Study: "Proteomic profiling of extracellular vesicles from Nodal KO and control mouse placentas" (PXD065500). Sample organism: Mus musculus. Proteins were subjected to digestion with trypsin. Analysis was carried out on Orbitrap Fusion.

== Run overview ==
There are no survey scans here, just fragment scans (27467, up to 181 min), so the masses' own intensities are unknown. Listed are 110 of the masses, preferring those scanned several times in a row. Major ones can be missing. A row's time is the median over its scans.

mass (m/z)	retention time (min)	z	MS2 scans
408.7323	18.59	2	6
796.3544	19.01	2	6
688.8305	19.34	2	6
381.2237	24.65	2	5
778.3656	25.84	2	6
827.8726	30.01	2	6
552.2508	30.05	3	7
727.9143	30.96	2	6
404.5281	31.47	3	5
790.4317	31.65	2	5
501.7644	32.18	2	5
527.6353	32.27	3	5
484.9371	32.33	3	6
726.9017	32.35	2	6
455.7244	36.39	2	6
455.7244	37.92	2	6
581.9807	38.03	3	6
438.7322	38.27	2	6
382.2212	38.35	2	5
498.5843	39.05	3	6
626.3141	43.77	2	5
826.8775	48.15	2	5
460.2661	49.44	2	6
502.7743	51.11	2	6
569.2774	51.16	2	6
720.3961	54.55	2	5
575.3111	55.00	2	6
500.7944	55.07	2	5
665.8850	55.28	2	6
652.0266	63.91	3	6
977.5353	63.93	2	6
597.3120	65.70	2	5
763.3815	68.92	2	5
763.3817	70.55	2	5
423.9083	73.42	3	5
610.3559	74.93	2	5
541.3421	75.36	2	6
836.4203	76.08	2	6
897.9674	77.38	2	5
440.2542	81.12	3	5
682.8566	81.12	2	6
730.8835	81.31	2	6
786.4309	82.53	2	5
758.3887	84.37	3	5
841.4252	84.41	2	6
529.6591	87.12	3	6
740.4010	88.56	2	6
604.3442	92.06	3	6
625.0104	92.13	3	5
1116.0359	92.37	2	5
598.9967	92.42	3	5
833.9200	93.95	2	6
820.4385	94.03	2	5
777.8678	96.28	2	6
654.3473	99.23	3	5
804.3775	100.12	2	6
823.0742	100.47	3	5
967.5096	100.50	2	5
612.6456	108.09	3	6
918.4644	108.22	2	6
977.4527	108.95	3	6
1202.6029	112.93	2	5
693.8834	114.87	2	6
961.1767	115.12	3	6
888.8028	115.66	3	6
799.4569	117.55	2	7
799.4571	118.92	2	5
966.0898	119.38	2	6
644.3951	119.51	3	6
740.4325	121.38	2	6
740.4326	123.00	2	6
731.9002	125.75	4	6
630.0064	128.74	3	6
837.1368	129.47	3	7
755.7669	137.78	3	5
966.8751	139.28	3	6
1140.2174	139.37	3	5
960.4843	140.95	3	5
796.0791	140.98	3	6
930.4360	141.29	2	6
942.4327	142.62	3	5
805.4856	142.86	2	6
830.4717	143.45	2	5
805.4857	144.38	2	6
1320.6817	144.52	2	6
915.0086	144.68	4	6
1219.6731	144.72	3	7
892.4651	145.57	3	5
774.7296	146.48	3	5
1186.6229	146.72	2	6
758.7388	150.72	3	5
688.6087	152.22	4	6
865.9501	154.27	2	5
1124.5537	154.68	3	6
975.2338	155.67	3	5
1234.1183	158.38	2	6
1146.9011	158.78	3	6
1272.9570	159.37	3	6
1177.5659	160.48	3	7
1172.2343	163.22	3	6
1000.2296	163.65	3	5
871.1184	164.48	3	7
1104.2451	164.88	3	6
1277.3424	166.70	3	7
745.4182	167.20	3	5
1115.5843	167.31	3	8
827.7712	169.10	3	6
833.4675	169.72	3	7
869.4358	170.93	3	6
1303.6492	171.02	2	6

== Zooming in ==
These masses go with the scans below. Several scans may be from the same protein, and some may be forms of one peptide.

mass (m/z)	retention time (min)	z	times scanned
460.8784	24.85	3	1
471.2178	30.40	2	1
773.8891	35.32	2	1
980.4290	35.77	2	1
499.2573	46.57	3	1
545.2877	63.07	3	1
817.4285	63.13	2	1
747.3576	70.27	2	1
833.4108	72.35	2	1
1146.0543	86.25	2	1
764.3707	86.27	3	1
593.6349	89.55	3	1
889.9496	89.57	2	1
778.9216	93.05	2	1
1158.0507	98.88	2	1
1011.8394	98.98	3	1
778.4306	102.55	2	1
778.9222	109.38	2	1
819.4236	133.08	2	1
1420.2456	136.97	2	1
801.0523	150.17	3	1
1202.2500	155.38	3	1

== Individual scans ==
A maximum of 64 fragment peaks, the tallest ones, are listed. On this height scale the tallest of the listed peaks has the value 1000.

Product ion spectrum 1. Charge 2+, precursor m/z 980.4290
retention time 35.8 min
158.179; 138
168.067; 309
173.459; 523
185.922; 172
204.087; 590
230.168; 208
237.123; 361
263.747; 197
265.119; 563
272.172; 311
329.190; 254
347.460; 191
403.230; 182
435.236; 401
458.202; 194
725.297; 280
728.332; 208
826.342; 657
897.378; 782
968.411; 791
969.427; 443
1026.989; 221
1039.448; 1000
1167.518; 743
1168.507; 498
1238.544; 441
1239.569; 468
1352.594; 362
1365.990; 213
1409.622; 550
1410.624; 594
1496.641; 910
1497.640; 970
Peak annotations: 272.172 y2 +PR | 435.236 y3 +Y | 725.297 y5 +C[+58.0055]E | 826.342 y6 +T | 897.378 y7 +A | 968.411 y8 +A | 1039.448 y9 +A | 1167.518 y10 +Q | 1238.544 y11 +A | 1352.594 y12 +N | 1409.622 y13 +G | 1496.641 y14 +S | 265.119 b2 +TY | 237.123 a2 | 969.427 y8 isotope | 1168.507 y10 isotope | 1410.624 y13 isotope | 1497.640 y14 isotope
Shortlist:
#1 TYAQSGNAQAAATC[+58.0055]EYPR | 0.90

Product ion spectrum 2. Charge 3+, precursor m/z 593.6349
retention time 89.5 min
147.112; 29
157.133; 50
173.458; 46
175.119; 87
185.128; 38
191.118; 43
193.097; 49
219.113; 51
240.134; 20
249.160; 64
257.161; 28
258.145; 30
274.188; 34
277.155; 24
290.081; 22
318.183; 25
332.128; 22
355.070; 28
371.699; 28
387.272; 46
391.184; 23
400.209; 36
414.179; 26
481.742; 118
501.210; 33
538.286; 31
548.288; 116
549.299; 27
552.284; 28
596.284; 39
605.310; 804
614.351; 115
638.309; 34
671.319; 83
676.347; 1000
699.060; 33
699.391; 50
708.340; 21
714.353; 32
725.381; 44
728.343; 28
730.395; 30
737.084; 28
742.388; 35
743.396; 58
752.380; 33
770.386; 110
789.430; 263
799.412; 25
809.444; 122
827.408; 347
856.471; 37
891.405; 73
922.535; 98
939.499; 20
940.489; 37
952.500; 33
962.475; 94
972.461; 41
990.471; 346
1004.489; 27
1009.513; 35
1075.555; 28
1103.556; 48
Peak annotations: 175.119 y1 +R | 274.188 y2 +V | 387.272 y3 +L | 548.288 y4 +C[+58.0055] | 605.310 y5 +G | 676.347 y6 +A | 789.430 y7 +L | 952.500 y8 +Y | 1009.513 y9 +G | 414.179 b3 +FEH | 501.210 b4 +S | 671.319 b6 +LG | 770.386 b7 +V | 827.408 b8 +G | 990.471 b9 +Y | 1103.556 b10 +L | 552.284 b10^2 | 257.161 y2-17 | 596.284 b5-18 | 752.380 b7-18 | 972.461 b9-18 | 742.388 a7 | 799.412 a8 | 962.475 a9 | 1075.555 a10 | 157.133 int LA-28 | 185.128 int LA | 240.134 int SLG-18 | 249.160 int YL-28 | 258.145 int SLG | 277.155 int YL | 290.081 int AGC[+58.0055] | 332.128 int GC[+58.0055]L | 549.299 y4 isotope
Shortlist:
#1 FEHSLGVGYLAGC[+58.0055]LVR | 0.90

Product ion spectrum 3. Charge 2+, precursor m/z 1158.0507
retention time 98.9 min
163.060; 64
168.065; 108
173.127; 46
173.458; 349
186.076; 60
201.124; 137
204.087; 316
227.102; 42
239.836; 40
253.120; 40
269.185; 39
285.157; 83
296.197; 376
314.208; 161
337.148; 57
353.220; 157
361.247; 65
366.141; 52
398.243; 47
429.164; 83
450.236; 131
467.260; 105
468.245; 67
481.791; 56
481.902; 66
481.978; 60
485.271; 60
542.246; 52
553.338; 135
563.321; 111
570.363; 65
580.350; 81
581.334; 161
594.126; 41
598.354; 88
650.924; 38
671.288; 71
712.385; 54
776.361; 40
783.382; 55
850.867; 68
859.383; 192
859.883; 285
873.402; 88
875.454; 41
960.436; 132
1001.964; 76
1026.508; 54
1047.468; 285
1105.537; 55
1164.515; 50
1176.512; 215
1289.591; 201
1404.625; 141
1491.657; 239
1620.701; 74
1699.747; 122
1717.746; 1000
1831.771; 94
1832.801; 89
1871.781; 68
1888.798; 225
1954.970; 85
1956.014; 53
Peak annotations: 361.247 y3 +TLK | 712.385 y6 +STY | 873.402 y7 +C[+58.0055] | 960.436 y8 +S | 1047.468 y9 +S | 1176.512 y10 +E | 1289.591 y11 +L | 1404.625 y12 +D | 1491.657 y13 +S | 1620.701 y14 +E | 1717.746 y15 +P | 859.383 y15^2 | 1831.771 y16 +N | 1888.798 y17 +G | 201.124 b2 +IS | 314.208 b3 +I | 598.354 b6 +LGN | 1026.508 b10 | 1699.747 y15-18 | 850.867 y15-17^2 | 1871.781 y17-17 | 296.197 b3-18 | 580.350 b6-18 | 581.334 b6-17 | 173.127 a2 | 570.363 a6 | 227.102 int PE | 285.157 int LGN | 398.243 int ILGN | 429.164 int PESD | 542.246 int PESDL | 671.288 int PESDLE | 859.883 y15^2 isotope | 1832.801 y16 isotope
Shortlist:
#1 ISILGNPESDLESSC[+58.0055]STYTLK | 0.90

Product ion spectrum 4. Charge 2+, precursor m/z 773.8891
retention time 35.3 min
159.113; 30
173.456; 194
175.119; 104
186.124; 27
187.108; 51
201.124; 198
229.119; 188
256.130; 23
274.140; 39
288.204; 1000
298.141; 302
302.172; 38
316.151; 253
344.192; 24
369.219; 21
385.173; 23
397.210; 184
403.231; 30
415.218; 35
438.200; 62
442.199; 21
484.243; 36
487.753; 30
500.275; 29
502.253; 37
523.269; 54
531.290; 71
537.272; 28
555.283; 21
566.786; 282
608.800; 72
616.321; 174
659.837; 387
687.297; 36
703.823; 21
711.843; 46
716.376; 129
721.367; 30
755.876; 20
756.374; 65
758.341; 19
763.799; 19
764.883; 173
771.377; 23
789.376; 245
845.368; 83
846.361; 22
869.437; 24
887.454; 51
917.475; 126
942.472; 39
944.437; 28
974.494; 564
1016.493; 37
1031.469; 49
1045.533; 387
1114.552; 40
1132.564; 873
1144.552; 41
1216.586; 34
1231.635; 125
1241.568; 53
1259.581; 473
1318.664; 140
Peak annotations: 175.119 y1 +R | 288.204 y2 +I | 403.231 y3 +D | 531.290 y4 +Q | 789.376 y6 +EE | 917.475 y7 +K | 974.494 y8 +G | 487.753 y8^2 | 1045.533 y9 +A | 523.269 y9^2 | 1132.564 y10 +S | 566.786 y10^2 | 1231.635 y11 +V | 616.321 y11^2 | 1318.664 y12 +S | 659.837 y12^2 | 716.376 y13^2 +L | 229.119 b2 +DL | 316.151 b3 +S | 415.218 b4 +V | 502.253 b5 +S | 887.454 b9 | 1016.493 b10 +E | 1144.552 b11 +Q | 1259.581 b12 +D | 1114.552 y10-18 | 298.141 b3-18 | 397.210 b4-18 | 484.243 b5-18 | 555.283 b6-18 | 869.437 b9-18 | 1241.568 b12-18 | 201.124 a2 | 764.883 parent-18^2 | 159.113 int SV-28 | 186.124 int GK | 187.108 int SV | 256.130 int SVS-18 | 274.140 int SVS | 344.192 int SAGK
Shortlist:
#1 DLSVSAGKEEQDIR | 0.99

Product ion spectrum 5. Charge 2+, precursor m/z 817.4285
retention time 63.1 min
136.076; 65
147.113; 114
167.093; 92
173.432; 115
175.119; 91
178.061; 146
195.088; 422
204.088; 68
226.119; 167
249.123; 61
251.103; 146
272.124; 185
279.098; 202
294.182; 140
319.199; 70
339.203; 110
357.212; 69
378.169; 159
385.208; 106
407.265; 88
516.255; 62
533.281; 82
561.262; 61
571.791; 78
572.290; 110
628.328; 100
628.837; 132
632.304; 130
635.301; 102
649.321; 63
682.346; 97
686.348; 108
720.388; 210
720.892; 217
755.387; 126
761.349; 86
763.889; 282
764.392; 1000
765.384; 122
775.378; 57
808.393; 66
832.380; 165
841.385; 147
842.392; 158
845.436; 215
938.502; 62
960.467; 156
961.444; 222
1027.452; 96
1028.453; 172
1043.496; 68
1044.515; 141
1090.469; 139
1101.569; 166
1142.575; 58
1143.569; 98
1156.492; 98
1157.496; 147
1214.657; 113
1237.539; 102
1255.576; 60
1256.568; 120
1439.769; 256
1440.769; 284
Peak annotations: 147.113 y1 +K | 294.182 y2 +F | 407.265 y3 +I | 938.502 y7 | 1101.569 y8 +Y | 1214.657 y9 +I | 1439.769 y11 +PQ | 720.388 y11^2 | 195.088 b2 +GH | 533.281 b5 +PQI | 516.255 b5-17 | 167.093 a2 | 339.203 int PQI | 136.076 Y immonium | 720.892 y11^2 isotope | 1440.769 y11 isotope
Shortlist:
#1 GHPQIYQQQFIFK | 0.99
Looks chimeric with: DYVVEGEPYAGYDR, 2+, precursor 816.86. Ions: 175.119 y1 | 279.098 b2 | 378.169 b3 | 841.385 y7 | 1027.452 y9 | 1156.492 y10

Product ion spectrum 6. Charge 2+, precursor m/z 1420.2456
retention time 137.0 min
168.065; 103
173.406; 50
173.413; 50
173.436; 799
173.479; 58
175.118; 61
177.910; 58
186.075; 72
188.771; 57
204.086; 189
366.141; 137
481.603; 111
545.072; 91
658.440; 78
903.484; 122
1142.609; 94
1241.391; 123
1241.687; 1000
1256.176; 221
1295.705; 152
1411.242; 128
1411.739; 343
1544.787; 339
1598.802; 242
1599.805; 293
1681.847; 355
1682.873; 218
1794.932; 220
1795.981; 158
Peak annotations: 175.118 y1 +R | 903.484 y8 | 1241.687 y11 +PQL | 1544.787 y14 +STD | 1681.847 y15 +H | 1794.932 y16 +L | 1295.705 b11 | 1598.802 b14 +STD | 1411.242 parent-18^2 | 1411.739 parent-17^2 | 1599.805 b14 isotope | 1682.873 y15 isotope
Shortlist:
#1 LTDNIFLEVLHSTDPQLSEAQSILR | 0.90

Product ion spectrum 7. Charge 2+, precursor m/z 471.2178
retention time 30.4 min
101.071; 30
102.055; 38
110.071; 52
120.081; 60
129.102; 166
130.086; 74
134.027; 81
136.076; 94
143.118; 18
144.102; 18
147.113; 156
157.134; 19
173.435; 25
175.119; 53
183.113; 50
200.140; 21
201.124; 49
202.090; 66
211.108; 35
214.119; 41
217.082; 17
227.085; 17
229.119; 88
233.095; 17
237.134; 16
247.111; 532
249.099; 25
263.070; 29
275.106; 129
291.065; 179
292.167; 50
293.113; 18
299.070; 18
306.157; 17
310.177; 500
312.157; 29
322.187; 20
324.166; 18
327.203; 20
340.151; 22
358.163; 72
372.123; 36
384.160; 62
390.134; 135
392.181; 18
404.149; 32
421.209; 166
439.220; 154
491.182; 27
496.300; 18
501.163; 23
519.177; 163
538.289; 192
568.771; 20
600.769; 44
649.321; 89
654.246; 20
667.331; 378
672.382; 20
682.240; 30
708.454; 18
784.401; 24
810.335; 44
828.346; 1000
Peak annotations: 147.113 y1 +K | 310.177 y2 +Y | 439.220 y3 +E | 538.289 y4 +V | 667.331 y5 +E | 828.346 y6 +C[+58.0055] | 275.106 b2 +IC[+58.0055] | 404.149 b3 +E | 129.102 y1-18 | 130.086 y1-17 | 292.167 y2-18 | 421.209 y3-18 | 649.321 y5-18 | 810.335 y6-18 | 247.111 a2 | 201.124 int EV-28 | 211.108 int EV-18 | 229.119 int EV | 263.070 int C[+58.0055]E-28 | 291.065 int C[+58.0055]E | 293.113 int EY | 340.151 int EVE-18 | 358.163 int EVE | 372.123 int C[+58.0055]EV-18 | 390.134 int C[+58.0055]EV | 392.181 int VEY | 519.177 int C[+58.0055]EVE | 102.055 E immonium | 136.076 Y immonium
Shortlist:
#1 IC[+58.0055]EVEYK | 0.90

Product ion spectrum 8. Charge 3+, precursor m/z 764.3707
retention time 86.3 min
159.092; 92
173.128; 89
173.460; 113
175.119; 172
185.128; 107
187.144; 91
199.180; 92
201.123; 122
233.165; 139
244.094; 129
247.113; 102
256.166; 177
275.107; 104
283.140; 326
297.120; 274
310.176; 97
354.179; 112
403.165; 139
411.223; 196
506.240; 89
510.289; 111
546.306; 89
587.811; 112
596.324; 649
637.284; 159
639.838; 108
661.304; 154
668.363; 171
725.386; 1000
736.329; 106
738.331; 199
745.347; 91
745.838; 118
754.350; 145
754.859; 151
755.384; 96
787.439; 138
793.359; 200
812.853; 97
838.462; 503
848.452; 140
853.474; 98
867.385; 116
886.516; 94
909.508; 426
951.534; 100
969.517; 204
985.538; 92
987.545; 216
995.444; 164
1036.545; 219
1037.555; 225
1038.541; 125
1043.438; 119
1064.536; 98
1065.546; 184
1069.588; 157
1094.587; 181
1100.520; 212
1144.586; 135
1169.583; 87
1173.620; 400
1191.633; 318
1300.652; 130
Peak annotations: 310.176 y2 +YK | 411.223 y3 +T | 510.289 y4 +V | 668.363 y6 +GT | 725.386 y7 +G | 838.462 y8 +I | 909.508 y9 +A | 1037.555 y10 +Q | 1094.587 y11 +G | 1191.633 y12 +P | 596.324 y12^2 | 639.838 y13^2 +S | 275.107 b2 +LC[+58.0055] | 403.165 b3 +Q | 793.359 b7 | 1173.620 y12-18 | 587.811 y12-17^2 | 995.444 b9-18 | 247.113 a2 | 173.128 int TV-28 | 185.128 int AI | 201.123 int TV | 283.140 int PGQ | 354.179 int PGQA | 1038.541 y10 isotope
Shortlist:
#1 LC[+58.0055]QFSGVYGSPGQAIGGTVTYK | 0.90

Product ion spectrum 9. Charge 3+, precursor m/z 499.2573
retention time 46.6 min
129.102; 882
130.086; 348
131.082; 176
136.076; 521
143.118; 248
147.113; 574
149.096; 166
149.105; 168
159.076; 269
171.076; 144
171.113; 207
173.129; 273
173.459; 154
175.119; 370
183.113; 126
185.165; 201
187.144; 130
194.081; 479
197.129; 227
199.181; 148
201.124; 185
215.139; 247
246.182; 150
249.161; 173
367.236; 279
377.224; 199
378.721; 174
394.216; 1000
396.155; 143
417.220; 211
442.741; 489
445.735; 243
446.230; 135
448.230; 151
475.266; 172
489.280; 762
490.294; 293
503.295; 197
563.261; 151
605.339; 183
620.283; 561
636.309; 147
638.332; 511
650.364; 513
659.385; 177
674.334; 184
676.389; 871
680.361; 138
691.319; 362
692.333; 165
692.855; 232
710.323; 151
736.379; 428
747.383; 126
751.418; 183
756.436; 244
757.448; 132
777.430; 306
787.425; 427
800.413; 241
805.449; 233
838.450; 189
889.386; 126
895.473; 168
Peak annotations: 147.113 y1 +K | 246.182 y2 +V | 377.224 y3 +M | 805.449 y7 | 448.230 b3 +RYQ | 563.261 b4 +D | 620.283 b5 +G | 691.319 b6 +A | 129.102 y1-18 | 130.086 y1-17 | 659.385 y6-17 | 787.425 y7-18 | 394.216 y7-18^2 | 889.386 b8-18 | 136.076 Y immonium | 692.333 b6 isotope
Shortlist:
#1 RYQDGAESVLMVK | 0.99
Looks chimeric with: TGSIYWAAK, 2+, precursor 498.76. Ions: 159.076 b2 | 475.266 y4 | 638.332 y5 | 751.418 y6 | 838.450 y7 | 895.473 y8

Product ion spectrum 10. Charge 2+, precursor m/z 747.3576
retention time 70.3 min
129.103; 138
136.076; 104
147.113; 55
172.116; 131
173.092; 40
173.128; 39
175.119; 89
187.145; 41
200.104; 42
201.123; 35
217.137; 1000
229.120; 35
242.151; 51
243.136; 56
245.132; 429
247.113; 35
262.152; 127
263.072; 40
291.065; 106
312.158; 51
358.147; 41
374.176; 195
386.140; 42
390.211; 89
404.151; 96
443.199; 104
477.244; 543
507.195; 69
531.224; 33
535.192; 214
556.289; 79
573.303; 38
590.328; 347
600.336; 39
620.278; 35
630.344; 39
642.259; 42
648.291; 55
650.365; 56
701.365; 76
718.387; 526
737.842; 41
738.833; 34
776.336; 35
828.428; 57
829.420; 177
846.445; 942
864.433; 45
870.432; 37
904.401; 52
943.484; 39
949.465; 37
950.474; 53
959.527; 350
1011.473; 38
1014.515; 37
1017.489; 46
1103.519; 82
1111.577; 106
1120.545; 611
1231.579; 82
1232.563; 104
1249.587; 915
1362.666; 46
Peak annotations: 175.119 y1 +R | 262.152 y2 +S | 390.211 y3 +Q | 477.244 y4 +S | 590.328 y5 +L | 718.387 y6 +Q | 846.445 y7 +Q | 959.527 y8 +I | 1120.545 y9 +C[+58.0055] | 1249.587 y10 +E | 1362.666 y11 +I | 245.132 b2 +MI | 374.176 b3 +E | 535.192 b4 +C[+58.0055] | 776.336 b6 +IQ | 904.401 b7 +Q | 1017.489 b8 +L | 1232.563 b10 +SQ | 573.303 y5-17 | 701.365 y6-17 | 828.428 y7-18 | 829.420 y7-17 | 1103.519 y9-17 | 1231.579 y10-18 | 217.137 a2 | 507.195 a4 | 173.128 int LS-28 | 201.123 int LS | 242.151 int IQ | 243.136 int IE | 263.072 int EC[+58.0055]-28 | 291.065 int EC[+58.0055] | 386.140 int IEC[+58.0055]-18 | 404.151 int IEC[+58.0055] | 531.224 int C[+58.0055]IQQ
Shortlist:
#1 MIEC[+58.0055]IQQLSQSR | 0.90

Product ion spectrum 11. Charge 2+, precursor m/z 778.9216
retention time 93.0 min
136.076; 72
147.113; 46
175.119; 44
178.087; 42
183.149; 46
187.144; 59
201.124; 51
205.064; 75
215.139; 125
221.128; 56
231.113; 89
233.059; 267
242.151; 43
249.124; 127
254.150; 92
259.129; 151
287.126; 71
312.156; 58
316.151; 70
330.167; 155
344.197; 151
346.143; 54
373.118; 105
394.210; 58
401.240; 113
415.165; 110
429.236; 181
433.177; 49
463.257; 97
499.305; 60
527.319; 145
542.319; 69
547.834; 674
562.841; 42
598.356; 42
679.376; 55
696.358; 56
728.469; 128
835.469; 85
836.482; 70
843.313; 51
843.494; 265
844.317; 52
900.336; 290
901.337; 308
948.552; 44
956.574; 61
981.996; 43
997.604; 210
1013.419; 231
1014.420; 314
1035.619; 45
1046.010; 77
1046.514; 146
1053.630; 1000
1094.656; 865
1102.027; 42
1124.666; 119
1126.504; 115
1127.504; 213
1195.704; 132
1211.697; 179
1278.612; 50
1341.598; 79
Peak annotations: 147.113 y1 +K | 728.469 y7 | 843.494 y8 +N[+0.9840] | 956.574 y9 +I | 1053.630 y10 +P | 527.319 y10^2 | 1124.666 y11 +A | 562.841 y11^2 | 1211.697 y12 +S | 233.059 b2 +AC[+58.0055] | 346.143 b3 +I | 433.177 b4 +S | 201.124 y2-17 | 415.165 b4-18 | 205.064 a2
Shortlist:
#1 AC[+58.0055]ISAPIN[+0.9840]GLLQVAK | 0.85
#2 none of these | 0.15

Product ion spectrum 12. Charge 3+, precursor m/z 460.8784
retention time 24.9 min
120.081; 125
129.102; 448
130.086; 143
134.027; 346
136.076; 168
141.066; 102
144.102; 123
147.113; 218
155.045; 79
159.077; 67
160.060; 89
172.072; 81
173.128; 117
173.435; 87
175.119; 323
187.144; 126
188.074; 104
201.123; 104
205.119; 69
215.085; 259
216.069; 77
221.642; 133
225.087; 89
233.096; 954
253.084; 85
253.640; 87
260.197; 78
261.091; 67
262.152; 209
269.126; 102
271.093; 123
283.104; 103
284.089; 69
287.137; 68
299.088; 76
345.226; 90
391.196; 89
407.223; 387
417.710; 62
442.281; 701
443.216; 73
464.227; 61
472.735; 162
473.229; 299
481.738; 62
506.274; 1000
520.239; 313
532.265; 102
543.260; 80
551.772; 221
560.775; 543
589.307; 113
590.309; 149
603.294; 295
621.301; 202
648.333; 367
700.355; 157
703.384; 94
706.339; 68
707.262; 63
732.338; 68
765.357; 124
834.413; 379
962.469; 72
Peak annotations: 175.119 y1 +R | 262.152 y2 +S | 391.196 y3 +E | 520.239 y4 +E | 648.333 y5 +K | 834.413 y6 +W | 417.710 y6^2 | 962.469 y7 +Q | 481.738 y7^2 | 532.265 y8^2 +T | 560.775 y9^2 +G | 261.091 b2 +C[+58.0055]V | 472.735 y7-18^2 | 473.229 y7-17^2 | 551.772 y9-18^2 | 134.027 a1 | 233.096 a2 | 269.126 int GTQ-18 | 287.137 int GTQ
Shortlist:
#1 C[+58.0055]VGTQWKEESR | 0.90

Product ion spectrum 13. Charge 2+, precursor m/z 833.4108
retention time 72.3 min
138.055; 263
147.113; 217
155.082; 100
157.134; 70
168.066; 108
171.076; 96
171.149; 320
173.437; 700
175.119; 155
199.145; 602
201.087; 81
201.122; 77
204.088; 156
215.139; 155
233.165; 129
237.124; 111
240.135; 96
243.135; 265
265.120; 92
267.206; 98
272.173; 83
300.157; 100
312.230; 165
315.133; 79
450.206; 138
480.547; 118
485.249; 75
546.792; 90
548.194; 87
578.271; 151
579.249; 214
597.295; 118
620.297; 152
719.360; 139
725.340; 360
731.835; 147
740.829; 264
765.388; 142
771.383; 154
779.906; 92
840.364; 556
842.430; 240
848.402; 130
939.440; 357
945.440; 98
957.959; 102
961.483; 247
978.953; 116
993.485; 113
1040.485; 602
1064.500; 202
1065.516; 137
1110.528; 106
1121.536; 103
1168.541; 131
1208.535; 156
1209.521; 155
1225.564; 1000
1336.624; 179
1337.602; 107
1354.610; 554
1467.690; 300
Peak annotations: 147.113 y1 +K | 450.206 y4 +C[+58.0055]AA | 578.271 y5 +Q | 725.340 y6 +F | 840.364 y7 +D | 939.440 y8 +V | 1040.485 y9 +T | 1168.541 y10 +Q | 1225.564 y11 +G | 1354.610 y12 +E | 1467.690 y13 +I | 199.145 b2 +VV | 312.230 b3 +I | 201.122 y2-17 | 1208.535 y11-17 | 171.149 a2 | 215.139 int IE-28 | 243.135 int IE | 300.157 int IEG | 315.133 int EGQ | 1209.521 y11-17 isotope
Shortlist:
#1 VVIEGQTVDFQC[+58.0055]AAK | 0.90

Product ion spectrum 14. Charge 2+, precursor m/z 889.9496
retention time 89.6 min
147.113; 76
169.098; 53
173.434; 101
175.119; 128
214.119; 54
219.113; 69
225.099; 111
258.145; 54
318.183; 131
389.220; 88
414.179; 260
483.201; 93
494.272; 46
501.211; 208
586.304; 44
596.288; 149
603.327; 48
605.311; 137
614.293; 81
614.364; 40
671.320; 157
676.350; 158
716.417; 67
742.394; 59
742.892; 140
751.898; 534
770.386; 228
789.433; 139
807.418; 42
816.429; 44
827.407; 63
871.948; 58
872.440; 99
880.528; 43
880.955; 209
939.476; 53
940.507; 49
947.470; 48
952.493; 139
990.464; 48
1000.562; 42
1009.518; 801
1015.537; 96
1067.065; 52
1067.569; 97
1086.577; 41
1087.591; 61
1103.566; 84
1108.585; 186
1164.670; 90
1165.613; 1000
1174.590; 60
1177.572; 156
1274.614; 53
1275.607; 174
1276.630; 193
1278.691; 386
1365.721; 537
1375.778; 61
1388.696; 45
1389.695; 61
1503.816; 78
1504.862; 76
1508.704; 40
Same neutral mass as scan 2, in a different charge state and at about the same time. Shared peaks include scan 2's b9, b10, y1, y5, y6, y7, y8 and y9.
Peak annotations: 175.119 y1 +R | 605.311 y5 | 676.350 y6 +A | 789.433 y7 +L | 952.493 y8 +Y | 1009.518 y9 +G | 1108.585 y10 +V | 1165.613 y11 +G | 1278.691 y12 +L | 1365.721 y13 +S | 751.898 y14^2 +H | 816.429 y15^2 +E | 414.179 b3 +FEH | 501.211 b4 +S | 614.293 b5 +L | 671.320 b6 +G | 770.386 b7 +V | 827.407 b8 +G | 990.464 b9 +Y | 1103.566 b10 +L | 1174.590 b11 +A | 742.892 y14-18^2 | 807.418 y15-18^2 | 483.201 b4-18 | 596.288 b5-18 | 586.304 a5 | 742.394 a7 | 880.955 parent-18^2 | 214.119 int GVG | 225.099 int HS | 258.145 int SLG
Shortlist:
#1 FEHSLGVGYLAGC[+58.0055]LVR | 0.90

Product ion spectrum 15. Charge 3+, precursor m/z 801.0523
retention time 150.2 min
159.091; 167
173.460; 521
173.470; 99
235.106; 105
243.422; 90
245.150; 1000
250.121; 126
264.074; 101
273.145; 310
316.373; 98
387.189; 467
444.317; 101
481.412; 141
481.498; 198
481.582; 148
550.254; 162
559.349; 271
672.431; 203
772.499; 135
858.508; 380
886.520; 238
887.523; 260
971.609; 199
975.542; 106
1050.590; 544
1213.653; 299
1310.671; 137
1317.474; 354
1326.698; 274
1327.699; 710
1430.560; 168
Peak annotations: 559.349 y5 | 672.431 y6 +L | 858.508 y7 +W | 971.609 y8 +L | 1317.474 b11 | 1430.560 b12 +I | 159.091 W immonium
Shortlist:
#1 LDSNALHC[+58.0055]DC[+58.0055]EILWLADLLK | 0.90

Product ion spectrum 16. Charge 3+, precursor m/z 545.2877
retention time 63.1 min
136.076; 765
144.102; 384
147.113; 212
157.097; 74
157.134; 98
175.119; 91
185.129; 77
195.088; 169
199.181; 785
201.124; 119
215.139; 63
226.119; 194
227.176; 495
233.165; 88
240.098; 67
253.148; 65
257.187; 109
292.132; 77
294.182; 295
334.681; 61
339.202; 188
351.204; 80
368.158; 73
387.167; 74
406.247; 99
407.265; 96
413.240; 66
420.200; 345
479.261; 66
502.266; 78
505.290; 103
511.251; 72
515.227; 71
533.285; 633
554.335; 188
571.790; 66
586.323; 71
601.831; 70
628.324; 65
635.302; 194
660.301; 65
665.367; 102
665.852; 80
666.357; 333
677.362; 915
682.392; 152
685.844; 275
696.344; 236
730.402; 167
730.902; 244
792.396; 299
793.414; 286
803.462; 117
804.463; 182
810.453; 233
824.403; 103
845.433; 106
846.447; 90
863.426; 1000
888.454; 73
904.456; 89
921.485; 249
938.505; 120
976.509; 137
The same neutral mass as scan 5, in a different charge state and at about the same time. The peaks in common include that scan's b2, b5, y1, y2, y3 and y7.
Peak annotations: 147.113 y1 +K | 294.182 y2 +F | 407.265 y3 +I | 554.335 y4 +F | 682.392 y5 +Q | 810.453 y6 +Q | 938.505 y7 +Q | 195.088 b2 +GH | 420.200 b4 +PQ | 533.285 b5 +I | 696.344 b6 +Y | 824.403 b7 +Q | 665.367 y5-17 | 921.485 y7-17 | 505.290 a5 | 339.202 int PQI | 502.266 int PQIY | 136.076 Y immonium
Shortlist:
#1 GHPQIYQQQFIFK | 0.99

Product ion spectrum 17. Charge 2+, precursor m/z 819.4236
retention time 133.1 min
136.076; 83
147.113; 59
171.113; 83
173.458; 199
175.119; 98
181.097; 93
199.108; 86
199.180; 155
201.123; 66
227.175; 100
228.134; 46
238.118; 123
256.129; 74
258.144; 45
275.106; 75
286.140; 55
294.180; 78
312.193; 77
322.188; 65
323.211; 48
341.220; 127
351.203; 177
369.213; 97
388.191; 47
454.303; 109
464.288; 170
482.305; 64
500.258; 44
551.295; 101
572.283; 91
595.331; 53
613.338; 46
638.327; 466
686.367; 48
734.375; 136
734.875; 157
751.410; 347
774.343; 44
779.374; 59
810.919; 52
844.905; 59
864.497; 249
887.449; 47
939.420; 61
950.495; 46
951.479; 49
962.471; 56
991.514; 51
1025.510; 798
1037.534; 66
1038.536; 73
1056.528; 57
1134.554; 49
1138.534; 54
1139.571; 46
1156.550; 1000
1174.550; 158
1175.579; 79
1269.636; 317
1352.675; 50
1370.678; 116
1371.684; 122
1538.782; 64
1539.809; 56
Peak annotations: 175.119 y1 +R | 322.188 y2 +F | 551.295 y4 +TQ | 638.327 y5 +S | 751.410 y6 +L | 864.497 y7 +L | 1025.510 y8 +C[+58.0055] | 1156.550 y9 +M | 1269.636 y10 +L | 1370.678 y11 +T | 734.375 y12^2 +P | 171.113 b2 +LG | 369.213 b4 +PT | 613.338 b6 +LM | 1138.534 y9-18 | 1352.675 y11-18 | 351.203 b4-18 | 464.288 b5-18 | 595.331 b6-18 | 341.220 a4 | 810.919 parent-17^2 | 181.097 int PT-18 | 199.108 int PT | 199.180 int LL-28 | 201.123 int LS | 227.175 int LL | 238.118 int GPT-18 | 256.129 int GPT | 275.106 int C[+58.0055]L | 294.180 int PTL-18 | 312.193 int PTL | 388.191 int C[+58.0055]LL | 734.875 y12^2 isotope | 1371.684 y11 isotope
Shortlist:
#1 LGPTLMC[+58.0055]LLSTQFR | 0.90

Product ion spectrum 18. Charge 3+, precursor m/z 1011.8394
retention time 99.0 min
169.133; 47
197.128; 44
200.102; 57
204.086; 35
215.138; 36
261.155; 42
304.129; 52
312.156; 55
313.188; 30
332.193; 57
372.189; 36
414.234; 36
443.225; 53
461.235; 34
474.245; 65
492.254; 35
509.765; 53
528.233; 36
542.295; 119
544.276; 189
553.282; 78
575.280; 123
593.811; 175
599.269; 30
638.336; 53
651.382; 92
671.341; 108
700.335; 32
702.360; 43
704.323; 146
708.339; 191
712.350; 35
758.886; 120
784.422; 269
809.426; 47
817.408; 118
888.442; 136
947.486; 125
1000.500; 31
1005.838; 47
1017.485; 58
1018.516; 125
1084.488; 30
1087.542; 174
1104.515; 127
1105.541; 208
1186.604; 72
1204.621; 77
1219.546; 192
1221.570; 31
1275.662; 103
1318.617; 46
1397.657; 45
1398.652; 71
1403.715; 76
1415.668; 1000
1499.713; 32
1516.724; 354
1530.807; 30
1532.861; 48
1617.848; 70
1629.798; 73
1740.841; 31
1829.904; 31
Peak annotations: none
Shortlist: no reliable match
Part of the spectrum fits: AGDKAVEIYASVAQLTPVDSEALENEANK, 3+, precursor 1011.51. Ions: 261.155 y2 | 332.193 y3 | 372.189 b4 | 443.225 b5 | 461.235 y4 | 542.295 b6 | 575.280 y5 | 671.341 b7 | 704.323 y6 | 784.422 b8 | 817.408 y7 | 888.442 y8 | 947.486 b9 | 1017.485 y9 | 1018.516 b10 | 1104.515 y10 | 1105.541 b11 | 1204.621 b12 | 1219.546 y11 | 1275.662 b13 | 1318.617 y12 | 1403.715 b14 | 1415.668 y13 | 1516.724 y14 | 1617.848 b16 | 1629.798 y15

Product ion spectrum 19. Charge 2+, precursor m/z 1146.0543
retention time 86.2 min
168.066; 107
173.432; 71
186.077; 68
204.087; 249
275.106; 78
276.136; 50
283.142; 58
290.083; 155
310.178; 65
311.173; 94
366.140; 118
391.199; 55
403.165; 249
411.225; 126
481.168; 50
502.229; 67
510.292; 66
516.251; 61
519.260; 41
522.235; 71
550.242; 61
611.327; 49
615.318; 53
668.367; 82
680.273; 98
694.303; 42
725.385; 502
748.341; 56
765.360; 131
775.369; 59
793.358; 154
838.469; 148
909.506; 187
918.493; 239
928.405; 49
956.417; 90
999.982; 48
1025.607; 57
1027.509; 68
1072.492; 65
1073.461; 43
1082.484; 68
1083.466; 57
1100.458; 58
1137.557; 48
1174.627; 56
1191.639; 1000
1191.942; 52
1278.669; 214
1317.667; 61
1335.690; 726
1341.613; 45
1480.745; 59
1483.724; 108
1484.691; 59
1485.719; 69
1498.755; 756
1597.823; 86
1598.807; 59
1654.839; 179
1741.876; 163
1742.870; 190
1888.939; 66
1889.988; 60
Same neutral mass as scan 8, in a different charge state and at about the same time. Shared peaks include scan 8's y2, y3, y4, y6, y7, y8, y9 and y12.
Peak annotations: 310.178 y2 +YK | 411.225 y3 +T | 510.292 y4 +V | 668.367 y6 +GT | 725.385 y7 +G | 838.469 y8 +I | 909.506 y9 +A | 1191.639 y12 +PGQ | 1278.669 y13 +S | 1335.690 y14 +G | 1498.755 y15 +Y | 1597.823 y16 +V | 1654.839 y17 +G | 1741.876 y18 +S | 1888.939 y19 +F | 275.106 b2 +LC[+58.0055] | 403.165 b3 +Q | 793.358 b7 | 956.417 b8 +Y | 1317.667 y14-18 | 1480.745 y15-18 | 765.360 a7 | 276.136 int QF | 283.142 int PGQ | 290.083 int C[+58.0055]Q | 391.199 int FSGV | 1598.807 y16 isotope | 1742.870 y18 isotope
Shortlist:
#1 LC[+58.0055]QFSGVYGSPGQAIGGTVTYK | 0.90

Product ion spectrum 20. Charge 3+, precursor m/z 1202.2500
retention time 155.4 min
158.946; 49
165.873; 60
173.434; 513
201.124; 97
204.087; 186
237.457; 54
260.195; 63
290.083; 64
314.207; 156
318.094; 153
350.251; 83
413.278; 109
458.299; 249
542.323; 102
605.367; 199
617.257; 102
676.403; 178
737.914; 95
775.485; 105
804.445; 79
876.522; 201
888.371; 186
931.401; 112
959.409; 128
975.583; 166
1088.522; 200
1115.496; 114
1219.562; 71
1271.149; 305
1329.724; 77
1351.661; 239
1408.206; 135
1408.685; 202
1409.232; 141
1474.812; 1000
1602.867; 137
Peak annotations: 260.195 y2 +LK | 458.299 y4 +PT | 605.367 y5 +F | 676.403 y6 +A | 775.485 y7 +V | 876.522 y8 +T | 975.583 y9 +V | 1474.812 y14 | 737.914 y14^2 | 1602.867 y15 +Q | 318.094 b3 +DSD | 617.257 b5 +LW | 888.371 b8 +GDV | 959.409 b9 +A | 201.124 int SI | 290.083 int C[+58.0055]Q | 314.207 int IVT | 413.278 int IVTV
Shortlist:
#1 DSDLWGDVAIDEC[+58.0055]QLGNLQPDSSIVTVAFPTLK | 0.90

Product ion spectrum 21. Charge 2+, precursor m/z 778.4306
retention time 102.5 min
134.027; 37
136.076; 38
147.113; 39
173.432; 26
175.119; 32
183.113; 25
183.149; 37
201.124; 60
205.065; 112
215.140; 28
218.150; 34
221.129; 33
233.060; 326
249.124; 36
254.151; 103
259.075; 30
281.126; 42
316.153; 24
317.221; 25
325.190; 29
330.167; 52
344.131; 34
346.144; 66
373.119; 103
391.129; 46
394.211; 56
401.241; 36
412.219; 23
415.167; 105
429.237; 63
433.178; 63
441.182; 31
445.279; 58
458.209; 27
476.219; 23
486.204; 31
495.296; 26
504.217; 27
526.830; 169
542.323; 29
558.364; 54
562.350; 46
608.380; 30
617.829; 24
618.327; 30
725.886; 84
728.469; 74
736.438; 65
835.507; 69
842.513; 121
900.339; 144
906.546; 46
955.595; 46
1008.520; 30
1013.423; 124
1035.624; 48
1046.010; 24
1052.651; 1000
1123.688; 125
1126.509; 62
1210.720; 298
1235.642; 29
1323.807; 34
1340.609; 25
Against scan 11, the neutral mass is about 0.98 Da lighter. Recurring here: that scan's b2, b3, b4, y1 and y7. Shifted by that mass, divided by the ion's charge: that scan's y8 to 842.513, y9 to 955.595, y10 to 1052.651, y10^2 to 526.830, y11 to 1123.688.
Peak annotations: 147.113 y1 +K | 218.150 y2 +A | 317.221 y3 +V | 445.279 y4 +Q | 558.364 y5 +L | 728.469 y7 +GL | 842.513 y8 +N | 955.595 y9 +I | 1052.651 y10 +P | 526.830 y10^2 | 1123.688 y11 +A | 562.350 y11^2 | 1210.720 y12 +S | 1323.807 y13 +I | 233.060 b2 +AC[+58.0055] | 346.144 b3 +I | 433.178 b4 +S | 504.217 b5 +A | 201.124 y2-17 | 1035.624 y10-17 | 415.167 b4-18 | 486.204 b5-18 | 205.065 a2 | 476.219 a5 | 325.190 int PIN | 495.296 int PINGL | 608.380 int PINGLL
Shortlist:
#1 AC[+58.0055]ISAPINGLLQVAK | 0.90

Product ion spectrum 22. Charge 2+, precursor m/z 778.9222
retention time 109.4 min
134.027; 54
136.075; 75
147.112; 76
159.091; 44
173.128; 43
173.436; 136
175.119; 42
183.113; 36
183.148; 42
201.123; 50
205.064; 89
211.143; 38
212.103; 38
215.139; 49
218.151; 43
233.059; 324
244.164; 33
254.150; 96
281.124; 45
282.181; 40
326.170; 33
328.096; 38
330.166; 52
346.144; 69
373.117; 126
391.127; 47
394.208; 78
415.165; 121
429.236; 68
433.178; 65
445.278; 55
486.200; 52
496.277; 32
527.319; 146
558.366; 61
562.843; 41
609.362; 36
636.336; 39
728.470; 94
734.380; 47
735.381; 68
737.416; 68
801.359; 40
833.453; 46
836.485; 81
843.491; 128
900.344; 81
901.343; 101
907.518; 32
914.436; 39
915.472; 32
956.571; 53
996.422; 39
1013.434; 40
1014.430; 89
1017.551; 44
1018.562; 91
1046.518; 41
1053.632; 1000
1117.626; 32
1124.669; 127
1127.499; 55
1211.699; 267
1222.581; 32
The same precursor as scan 11, but 16 min later. Shared peaks include that scan's y7, y8, y9, y10, y10^2, y11, y11^2 and y12.
Peak annotations: 147.112 y1 +K | 218.151 y2 +A | 445.278 y4 +QV | 558.366 y5 +L | 728.470 y7 +GL | 843.491 y8 +N[+0.9840] | 956.571 y9 +I | 1053.632 y10 +P | 527.319 y10^2 | 1124.669 y11 +A | 562.843 y11^2 | 1211.699 y12 +S | 233.059 b2 +AC[+58.0055] | 346.144 b3 +I | 433.178 b4 +S | 201.123 y2-17 | 415.165 b4-18 | 486.200 b5-18 | 205.064 a2 | 183.148 int PI-28 | 211.143 int PI | 282.181 int API | 326.170 int PIN[+0.9840] | 496.277 int PIN[+0.9840]GL | 609.362 int PIN[+0.9840]GLL
Shortlist:
#1 AC[+58.0055]ISAPIN[+0.9840]GLLQVAK | 0.90

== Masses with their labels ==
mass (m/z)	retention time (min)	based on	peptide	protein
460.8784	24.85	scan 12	C[+58.0055]VGTQWKEESR	Adgrf5
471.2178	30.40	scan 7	IC[+58.0055]EVEYK	Samhd1
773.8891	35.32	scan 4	DLSVSAGKEEQDIR	Adgrf5
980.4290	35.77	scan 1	TYAQSGNAQAAATC[+58.0055]EYPR	Pxdn
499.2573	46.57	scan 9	RYQDGAESVLMVK	Adgrf5
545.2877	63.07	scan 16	GHPQIYQQQFIFK	Adgrf5
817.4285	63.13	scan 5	GHPQIYQQQFIFK	Adgrf5
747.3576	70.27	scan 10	MIEC[+58.0055]IQQLSQSR	Samhd1
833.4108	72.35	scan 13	VVIEGQTVDFQC[+58.0055]AAK	Pxdn
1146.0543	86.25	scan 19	LC[+58.0055]QFSGVYGSPGQAIGGTVTYK	Adgrf5
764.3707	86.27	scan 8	LC[+58.0055]QFSGVYGSPGQAIGGTVTYK	Adgrf5
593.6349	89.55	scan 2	FEHSLGVGYLAGC[+58.0055]LVR	Samhd1
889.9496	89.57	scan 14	FEHSLGVGYLAGC[+58.0055]LVR	Samhd1
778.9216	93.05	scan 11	AC[+58.0055]ISAPIN[+0.9840]GLLQVAK	Adgrf5
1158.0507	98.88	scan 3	ISILGNPESDLESSC[+58.0055]STYTLK	Adgrf5
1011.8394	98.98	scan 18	unknown	-
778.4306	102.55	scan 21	AC[+58.0055]ISAPINGLLQVAK	Adgrf5
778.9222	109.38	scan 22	AC[+58.0055]ISAPIN[+0.9840]GLLQVAK	Adgrf5
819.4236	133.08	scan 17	LGPTLMC[+58.0055]LLSTQFR	Pxdn
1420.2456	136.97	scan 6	LTDNIFLEVLHSTDPQLSEAQSILR	Samhd1
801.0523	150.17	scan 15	LDSNALHC[+58.0055]DC[+58.0055]EILWLADLLK	Pxdn
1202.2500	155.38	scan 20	DSDLWGDVAIDEC[+58.0055]QLGNLQPDSSIVTVAFPTLK	Adgrf5

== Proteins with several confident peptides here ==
- Scans 1, 13, 15 and 17: 4 peptides of Peroxidasin homolog (Pxdn, Q3UQ28). These scans cover residues 186-223, 440-454 and 1225-1238 of its 1475 residues.
- Scans 2, 6, 7, 10 and 14: 4 peptides of Deoxynucleoside triphosphate triphosphohydrolase SAMHD1 (Samhd1, Q60710). These scans cover residues 132-143, 197-212, 372-378 and 465-489 of its 658 residues.
- Scans 3, 4, 5, 8, 9, 11, 12, 16, 19, 20, 21 and 22: 8 peptides of Adhesion G protein-coupled receptor F5 (Adgrf5, G5E8Q8). These scans cover residues 408-428, 519-531, 685-732, 750-763 and 860-905 of its 1348 residues.